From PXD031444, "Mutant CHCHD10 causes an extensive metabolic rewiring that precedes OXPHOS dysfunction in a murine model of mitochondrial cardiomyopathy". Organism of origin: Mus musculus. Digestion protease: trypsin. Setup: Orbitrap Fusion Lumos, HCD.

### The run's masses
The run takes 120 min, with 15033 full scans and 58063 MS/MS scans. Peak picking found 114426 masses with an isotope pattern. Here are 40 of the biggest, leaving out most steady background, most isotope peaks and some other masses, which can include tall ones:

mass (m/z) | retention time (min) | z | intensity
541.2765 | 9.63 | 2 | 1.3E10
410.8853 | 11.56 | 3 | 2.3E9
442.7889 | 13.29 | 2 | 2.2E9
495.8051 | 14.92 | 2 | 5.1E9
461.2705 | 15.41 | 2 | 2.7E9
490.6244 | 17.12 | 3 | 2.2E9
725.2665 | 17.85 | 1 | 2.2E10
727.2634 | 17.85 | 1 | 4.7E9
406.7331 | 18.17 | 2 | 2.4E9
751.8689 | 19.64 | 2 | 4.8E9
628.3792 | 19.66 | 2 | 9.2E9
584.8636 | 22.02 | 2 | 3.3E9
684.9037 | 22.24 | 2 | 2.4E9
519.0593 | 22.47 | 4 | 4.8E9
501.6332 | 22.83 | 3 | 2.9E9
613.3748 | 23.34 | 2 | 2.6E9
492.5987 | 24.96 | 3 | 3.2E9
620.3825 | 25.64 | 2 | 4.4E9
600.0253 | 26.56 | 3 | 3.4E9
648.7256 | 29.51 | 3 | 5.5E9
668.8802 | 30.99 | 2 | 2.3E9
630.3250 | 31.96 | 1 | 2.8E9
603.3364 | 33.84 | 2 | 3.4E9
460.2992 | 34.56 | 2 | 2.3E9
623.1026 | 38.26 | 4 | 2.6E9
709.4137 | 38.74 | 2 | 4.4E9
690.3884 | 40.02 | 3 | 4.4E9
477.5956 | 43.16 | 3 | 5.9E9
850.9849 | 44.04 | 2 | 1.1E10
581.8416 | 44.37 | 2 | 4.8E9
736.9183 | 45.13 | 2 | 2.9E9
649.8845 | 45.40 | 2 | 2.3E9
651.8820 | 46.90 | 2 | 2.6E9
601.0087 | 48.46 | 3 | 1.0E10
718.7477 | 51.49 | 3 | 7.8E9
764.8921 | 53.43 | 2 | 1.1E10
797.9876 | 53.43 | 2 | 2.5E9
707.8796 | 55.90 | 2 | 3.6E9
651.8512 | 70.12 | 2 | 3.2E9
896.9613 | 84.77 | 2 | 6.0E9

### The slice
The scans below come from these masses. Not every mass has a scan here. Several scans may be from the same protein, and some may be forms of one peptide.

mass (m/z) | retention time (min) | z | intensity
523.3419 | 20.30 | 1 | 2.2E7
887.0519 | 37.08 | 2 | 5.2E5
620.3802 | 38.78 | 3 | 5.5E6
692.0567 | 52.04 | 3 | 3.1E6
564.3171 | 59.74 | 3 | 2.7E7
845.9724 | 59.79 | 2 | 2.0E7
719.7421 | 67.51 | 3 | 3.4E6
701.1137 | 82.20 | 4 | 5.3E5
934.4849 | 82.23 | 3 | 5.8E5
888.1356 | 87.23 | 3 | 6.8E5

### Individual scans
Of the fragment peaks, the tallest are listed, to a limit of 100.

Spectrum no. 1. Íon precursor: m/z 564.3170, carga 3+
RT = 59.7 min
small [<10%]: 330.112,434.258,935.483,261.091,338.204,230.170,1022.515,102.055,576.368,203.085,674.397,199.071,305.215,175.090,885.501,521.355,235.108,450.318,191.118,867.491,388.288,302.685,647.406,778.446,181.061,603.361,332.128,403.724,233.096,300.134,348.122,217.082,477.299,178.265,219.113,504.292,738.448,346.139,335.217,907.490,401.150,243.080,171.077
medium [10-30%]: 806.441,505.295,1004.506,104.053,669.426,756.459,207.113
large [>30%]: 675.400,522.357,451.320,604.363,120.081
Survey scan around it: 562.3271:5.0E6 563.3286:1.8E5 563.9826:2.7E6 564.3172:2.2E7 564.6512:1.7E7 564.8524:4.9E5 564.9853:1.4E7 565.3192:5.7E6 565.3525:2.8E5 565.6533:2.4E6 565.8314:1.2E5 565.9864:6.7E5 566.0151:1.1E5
Peptide candidates:
#1 [+304.2071]-EAVAMESFAK[+304.2071], 99%
Matched peaks:
imm. E 102.055
imm. M 104.053
imm. F 120.081
int. AM-CO 175.090
int. FA-CO 191.118
int. ES-H2O 199.071
int. AM 203.085
int. SF-CO 207.113
int. ES 217.082
int. FA 219.113
int. ME-CO 233.096
int. SF 235.108
int. ME-H2O 243.080
int. ME 261.091
whole tag 305.215
int. MES-H2O 330.112
int. AME 332.128
y3(2+) 335.217
int. MES 348.122
b1 434.258
y1 451.320
a2 477.299
b2 505.295
y2 522.357
a3 576.368
b3 604.363
a4 647.406
y3 669.426
b4 675.400
y4-H2O 738.448
y4 756.459
a5 778.446
b5 806.441
y5-H2O 867.491
y5 885.501
a6 907.490
b6 935.483
b7-H2O 1004.506
b7 1022.515

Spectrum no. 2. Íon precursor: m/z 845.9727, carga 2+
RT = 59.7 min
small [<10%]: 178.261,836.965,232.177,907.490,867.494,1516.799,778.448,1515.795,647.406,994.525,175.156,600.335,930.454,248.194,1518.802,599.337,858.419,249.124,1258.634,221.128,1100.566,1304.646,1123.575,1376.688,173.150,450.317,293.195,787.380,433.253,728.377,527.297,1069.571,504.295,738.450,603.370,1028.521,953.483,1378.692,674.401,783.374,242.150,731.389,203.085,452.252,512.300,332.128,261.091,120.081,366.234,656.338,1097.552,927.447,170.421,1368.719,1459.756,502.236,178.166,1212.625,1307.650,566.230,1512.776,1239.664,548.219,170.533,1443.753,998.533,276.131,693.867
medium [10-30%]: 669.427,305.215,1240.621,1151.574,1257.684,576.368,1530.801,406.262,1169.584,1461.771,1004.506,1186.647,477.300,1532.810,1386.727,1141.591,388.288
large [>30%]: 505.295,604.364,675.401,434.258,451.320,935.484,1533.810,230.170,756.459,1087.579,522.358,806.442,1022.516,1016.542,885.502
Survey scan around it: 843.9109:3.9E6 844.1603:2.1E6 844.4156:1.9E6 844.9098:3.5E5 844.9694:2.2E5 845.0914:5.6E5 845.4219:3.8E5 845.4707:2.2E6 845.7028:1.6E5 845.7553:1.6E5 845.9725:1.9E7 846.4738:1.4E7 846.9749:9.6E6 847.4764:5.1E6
The same neutral mass as scan 1, at another charge and at about the same time. Shared peaks include scan 1's b5, b6, b7, y1, y2, y3, y4 and y5.
Peptide candidates:
#1 [+304.2071]-EAVAMESFAK[+304.2071], 99%
Matched peaks:
imm. F 120.081
int. AM 203.085
int. AVA 242.150
int. ME 261.091
whole tag 305.215
int. AME 332.128
a1 406.262
b1 434.258
y1 451.320
a2 477.300
b2 505.295
y2 522.358
a3 576.368
b3 604.364
a4 647.406
y3 669.427
b4 675.401
y4-H2O 738.450
y4 756.459
a5 778.448
b5 806.442
p-H2O(2+) 836.965
y5-H2O 867.494
y5 885.502
a6 907.490
b6 935.484
a7 994.525
y6-H2O 998.533
b7-H2O 1004.506
y6 1016.542
b7 1022.516
y7-H2O 1069.571
y7 1087.579
a8 1141.591
b8-H2O 1151.574
b8 1169.584
y8 1186.647
a9 1212.625
y9-H2O 1239.664
b9 1240.621
y9 1257.684

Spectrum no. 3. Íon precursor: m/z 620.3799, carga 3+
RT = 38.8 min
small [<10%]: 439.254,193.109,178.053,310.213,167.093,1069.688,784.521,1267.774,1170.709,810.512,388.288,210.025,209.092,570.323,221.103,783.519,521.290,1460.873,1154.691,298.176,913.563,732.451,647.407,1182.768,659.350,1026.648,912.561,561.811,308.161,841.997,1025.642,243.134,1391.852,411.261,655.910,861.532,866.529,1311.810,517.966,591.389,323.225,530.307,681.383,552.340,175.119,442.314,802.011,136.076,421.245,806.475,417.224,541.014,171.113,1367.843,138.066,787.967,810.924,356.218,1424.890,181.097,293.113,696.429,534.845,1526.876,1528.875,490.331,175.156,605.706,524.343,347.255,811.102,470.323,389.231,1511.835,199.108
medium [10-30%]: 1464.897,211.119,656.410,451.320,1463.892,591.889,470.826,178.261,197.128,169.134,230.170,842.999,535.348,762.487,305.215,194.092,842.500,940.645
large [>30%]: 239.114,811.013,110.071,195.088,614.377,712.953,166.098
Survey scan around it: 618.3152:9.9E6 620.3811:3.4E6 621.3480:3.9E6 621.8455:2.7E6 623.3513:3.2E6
Peptide candidates: unknown

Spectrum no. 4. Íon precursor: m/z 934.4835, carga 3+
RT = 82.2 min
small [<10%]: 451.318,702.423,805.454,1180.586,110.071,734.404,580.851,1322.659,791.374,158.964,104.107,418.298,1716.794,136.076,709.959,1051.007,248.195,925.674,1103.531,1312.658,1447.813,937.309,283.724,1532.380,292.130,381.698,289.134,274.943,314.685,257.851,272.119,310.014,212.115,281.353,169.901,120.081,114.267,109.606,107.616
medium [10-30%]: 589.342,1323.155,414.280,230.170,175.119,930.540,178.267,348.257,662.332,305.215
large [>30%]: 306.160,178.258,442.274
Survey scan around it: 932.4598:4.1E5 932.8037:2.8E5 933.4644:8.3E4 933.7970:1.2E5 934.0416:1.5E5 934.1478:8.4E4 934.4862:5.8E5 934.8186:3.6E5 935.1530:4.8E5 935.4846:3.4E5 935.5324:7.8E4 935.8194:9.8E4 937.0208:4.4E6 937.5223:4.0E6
Peptide candidates:
#1 [+304.2071]-HFILDEC[+57.0215]DK[+304.2071]MLEQLDMR, 99%
Matched peaks:
imm. H 110.071
imm. F 120.081
y1 175.119
y2-NH3 289.134
whole tag 305.215
y2 306.160
a1 414.280
b1 442.274
b2 589.342
y5 662.332
b3 702.423
y9(2+) 734.404
y6 791.374
b5 930.540
y16(2+) 1180.586

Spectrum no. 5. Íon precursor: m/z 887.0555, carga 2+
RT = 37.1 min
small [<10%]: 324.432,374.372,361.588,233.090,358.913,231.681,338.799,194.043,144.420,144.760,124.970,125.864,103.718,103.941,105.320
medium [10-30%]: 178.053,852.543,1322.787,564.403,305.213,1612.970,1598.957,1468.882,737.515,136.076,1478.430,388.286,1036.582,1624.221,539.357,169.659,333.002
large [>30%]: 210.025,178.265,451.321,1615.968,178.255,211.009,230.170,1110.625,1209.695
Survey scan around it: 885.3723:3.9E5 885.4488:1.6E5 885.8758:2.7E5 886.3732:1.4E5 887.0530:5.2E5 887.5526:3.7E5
Peptide candidates:
#1 [+304.2071]-K[+304.2071]DEEVLK[+304.2071], 80%
Matched peaks:
whole tag 305.213
y1 451.321
y2 564.403
b1 737.515
b2 852.543
y6 1036.582
b4 1110.625
b5 1209.695
b6 1322.787

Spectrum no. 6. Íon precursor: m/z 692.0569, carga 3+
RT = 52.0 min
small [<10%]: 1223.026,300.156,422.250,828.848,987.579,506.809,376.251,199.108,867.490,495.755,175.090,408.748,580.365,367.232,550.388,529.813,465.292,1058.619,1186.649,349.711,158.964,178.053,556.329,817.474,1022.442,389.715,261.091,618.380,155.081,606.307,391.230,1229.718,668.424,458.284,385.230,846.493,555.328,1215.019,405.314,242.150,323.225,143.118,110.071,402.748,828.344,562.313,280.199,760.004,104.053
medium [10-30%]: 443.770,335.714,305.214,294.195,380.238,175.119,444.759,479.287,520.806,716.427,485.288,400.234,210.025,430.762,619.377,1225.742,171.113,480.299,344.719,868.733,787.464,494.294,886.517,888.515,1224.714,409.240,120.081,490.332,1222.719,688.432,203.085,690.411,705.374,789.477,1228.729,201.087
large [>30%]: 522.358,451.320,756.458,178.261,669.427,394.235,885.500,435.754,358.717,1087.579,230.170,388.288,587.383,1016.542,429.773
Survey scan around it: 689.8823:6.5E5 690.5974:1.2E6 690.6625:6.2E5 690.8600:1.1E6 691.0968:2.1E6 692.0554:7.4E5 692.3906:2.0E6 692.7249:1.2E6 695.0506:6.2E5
Against scan 2, the neutral mass is about 383.22 Da heavier. The peaks in common include scan 2's y1, y2, y3, y4, y5, y6, y7 and y8. Moved by the same mass: that scan's b1 to 817.474 (b5 here), b2 to 888.515 (b6 here), b3 to 987.579 (b7 here), b4 to 1058.619 (b8 here).
Peptide candidates:
#1 TPGK[+304.2071]EAVAMESFAK[+304.2071], 99%
Matched peaks:
imm. M 104.053
imm. F 120.081
int. PG 155.081
a2 171.113
int. AM-CO 175.090
b2 199.108
int. EA 201.087
int. AM 203.085
int. AVA 242.150
int. ME 261.091
int. EAV 300.156
whole tag 305.214
b4-H2O(2+) 335.714
b4(2+) 344.719
b5-H2O(2+) 400.234
b5(2+) 409.240
b6-H2O(2+) 435.754
b6(2+) 444.759
y1 451.320
b7-H2O(2+) 485.288
int. GK[+304.2071] 490.332
b7(2+) 494.294
b8-H2O(2+) 520.806
y2 522.358
b8(2+) 529.813
int. PGK[+304.2071] 587.383
int. GK[+304.2071]E 619.377
y3 669.427
b4 688.432
int. GK[+304.2071]EA 690.411
int. PGK[+304.2071]E 716.427
y4 756.458
int. PGK[+304.2071]EA 787.464
a5 789.477
b5 817.474
y5-H2O 867.490
y5 885.500
b6 888.515
b7 987.579
y6 1016.542
b8 1058.619
y7 1087.579
y8 1186.649

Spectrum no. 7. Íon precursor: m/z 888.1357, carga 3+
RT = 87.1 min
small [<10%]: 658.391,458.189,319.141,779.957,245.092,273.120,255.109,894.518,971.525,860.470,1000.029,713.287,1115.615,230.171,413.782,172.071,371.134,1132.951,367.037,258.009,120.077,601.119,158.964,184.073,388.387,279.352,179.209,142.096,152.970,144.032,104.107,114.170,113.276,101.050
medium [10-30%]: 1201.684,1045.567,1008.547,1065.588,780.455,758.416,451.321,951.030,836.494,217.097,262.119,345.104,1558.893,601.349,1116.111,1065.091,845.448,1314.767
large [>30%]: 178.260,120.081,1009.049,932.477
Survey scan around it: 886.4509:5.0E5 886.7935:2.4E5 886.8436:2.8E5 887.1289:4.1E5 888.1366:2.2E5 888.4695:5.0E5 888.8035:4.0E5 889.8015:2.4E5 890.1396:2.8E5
Peptide candidates: unidentified

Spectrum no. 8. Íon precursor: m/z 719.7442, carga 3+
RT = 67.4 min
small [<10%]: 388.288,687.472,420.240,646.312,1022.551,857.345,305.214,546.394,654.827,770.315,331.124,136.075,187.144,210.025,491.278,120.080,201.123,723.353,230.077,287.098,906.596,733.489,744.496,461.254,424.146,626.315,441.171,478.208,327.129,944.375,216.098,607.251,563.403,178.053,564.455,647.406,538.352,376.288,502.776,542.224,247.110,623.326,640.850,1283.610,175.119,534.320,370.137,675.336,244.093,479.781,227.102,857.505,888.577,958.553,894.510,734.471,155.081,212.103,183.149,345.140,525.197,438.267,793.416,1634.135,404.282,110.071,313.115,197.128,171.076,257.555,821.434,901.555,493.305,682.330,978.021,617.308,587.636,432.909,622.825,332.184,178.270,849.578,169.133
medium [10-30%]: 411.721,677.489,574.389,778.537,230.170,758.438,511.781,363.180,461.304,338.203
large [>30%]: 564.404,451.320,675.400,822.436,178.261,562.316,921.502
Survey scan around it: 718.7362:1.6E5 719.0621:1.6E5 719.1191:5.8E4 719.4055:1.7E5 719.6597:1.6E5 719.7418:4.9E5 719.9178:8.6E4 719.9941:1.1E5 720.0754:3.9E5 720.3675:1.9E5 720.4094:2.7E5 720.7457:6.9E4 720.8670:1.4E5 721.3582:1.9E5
Peptide candidates:
#1 [+304.2071]-DAALM[+15.9949]VTNDGATILK[+304.2071], 99%
Matched peaks:
int. VT 201.123
int. TN 216.098
int. ND 230.077
int. DGA 244.093
int. M[+15.9949]V 247.110
int. NDG 287.098
whole tag 305.214
int. TND-H2O 313.115
int. TND 331.124
int. DGAT 345.140
b1 420.240
y1 451.320
b2 491.278
a3 534.320
y2-H2O 546.394
b3 562.316
y2 564.404
a4 647.406
b4 675.400
y3 677.489
b5-CH4SO 758.438
y4 778.537
b5 822.436
y5 849.578
b6-CH4SO 857.505
y6-H2O 888.577
y6 906.596
b6 921.502
b7-CH4SO 958.553
b7 1022.551

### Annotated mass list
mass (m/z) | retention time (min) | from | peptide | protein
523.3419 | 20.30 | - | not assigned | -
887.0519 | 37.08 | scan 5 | [+304.2071]-K[+304.2071]DEEVLK[+304.2071] (uncertain) | Ddx39b, if the peptide is right
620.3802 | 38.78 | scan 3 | not assigned | -
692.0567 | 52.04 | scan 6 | TPGK[+304.2071]EAVAMESFAK[+304.2071] | Cct2
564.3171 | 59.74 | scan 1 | [+304.2071]-EAVAMESFAK[+304.2071] | Cct2
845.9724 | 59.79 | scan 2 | [+304.2071]-EAVAMESFAK[+304.2071] | Cct2
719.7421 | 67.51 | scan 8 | [+304.2071]-DAALM[+15.9949]VTNDGATILK[+304.2071] | Cct2
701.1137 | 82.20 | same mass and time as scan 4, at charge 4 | [+304.2071]-HFILDEC[+57.0215]DK[+304.2071]MLEQLDMR | Ddx39b
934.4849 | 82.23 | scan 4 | [+304.2071]-HFILDEC[+57.0215]DK[+304.2071]MLEQLDMR | Ddx39b
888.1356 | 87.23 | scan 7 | not assigned | -

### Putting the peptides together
- Scans 1, 2, 6 and 8: 3 peptides of T-complex protein 1 subunit beta (Cct2, P80314). These scans cover residues 58-72 and 428-441 of its 535 residues.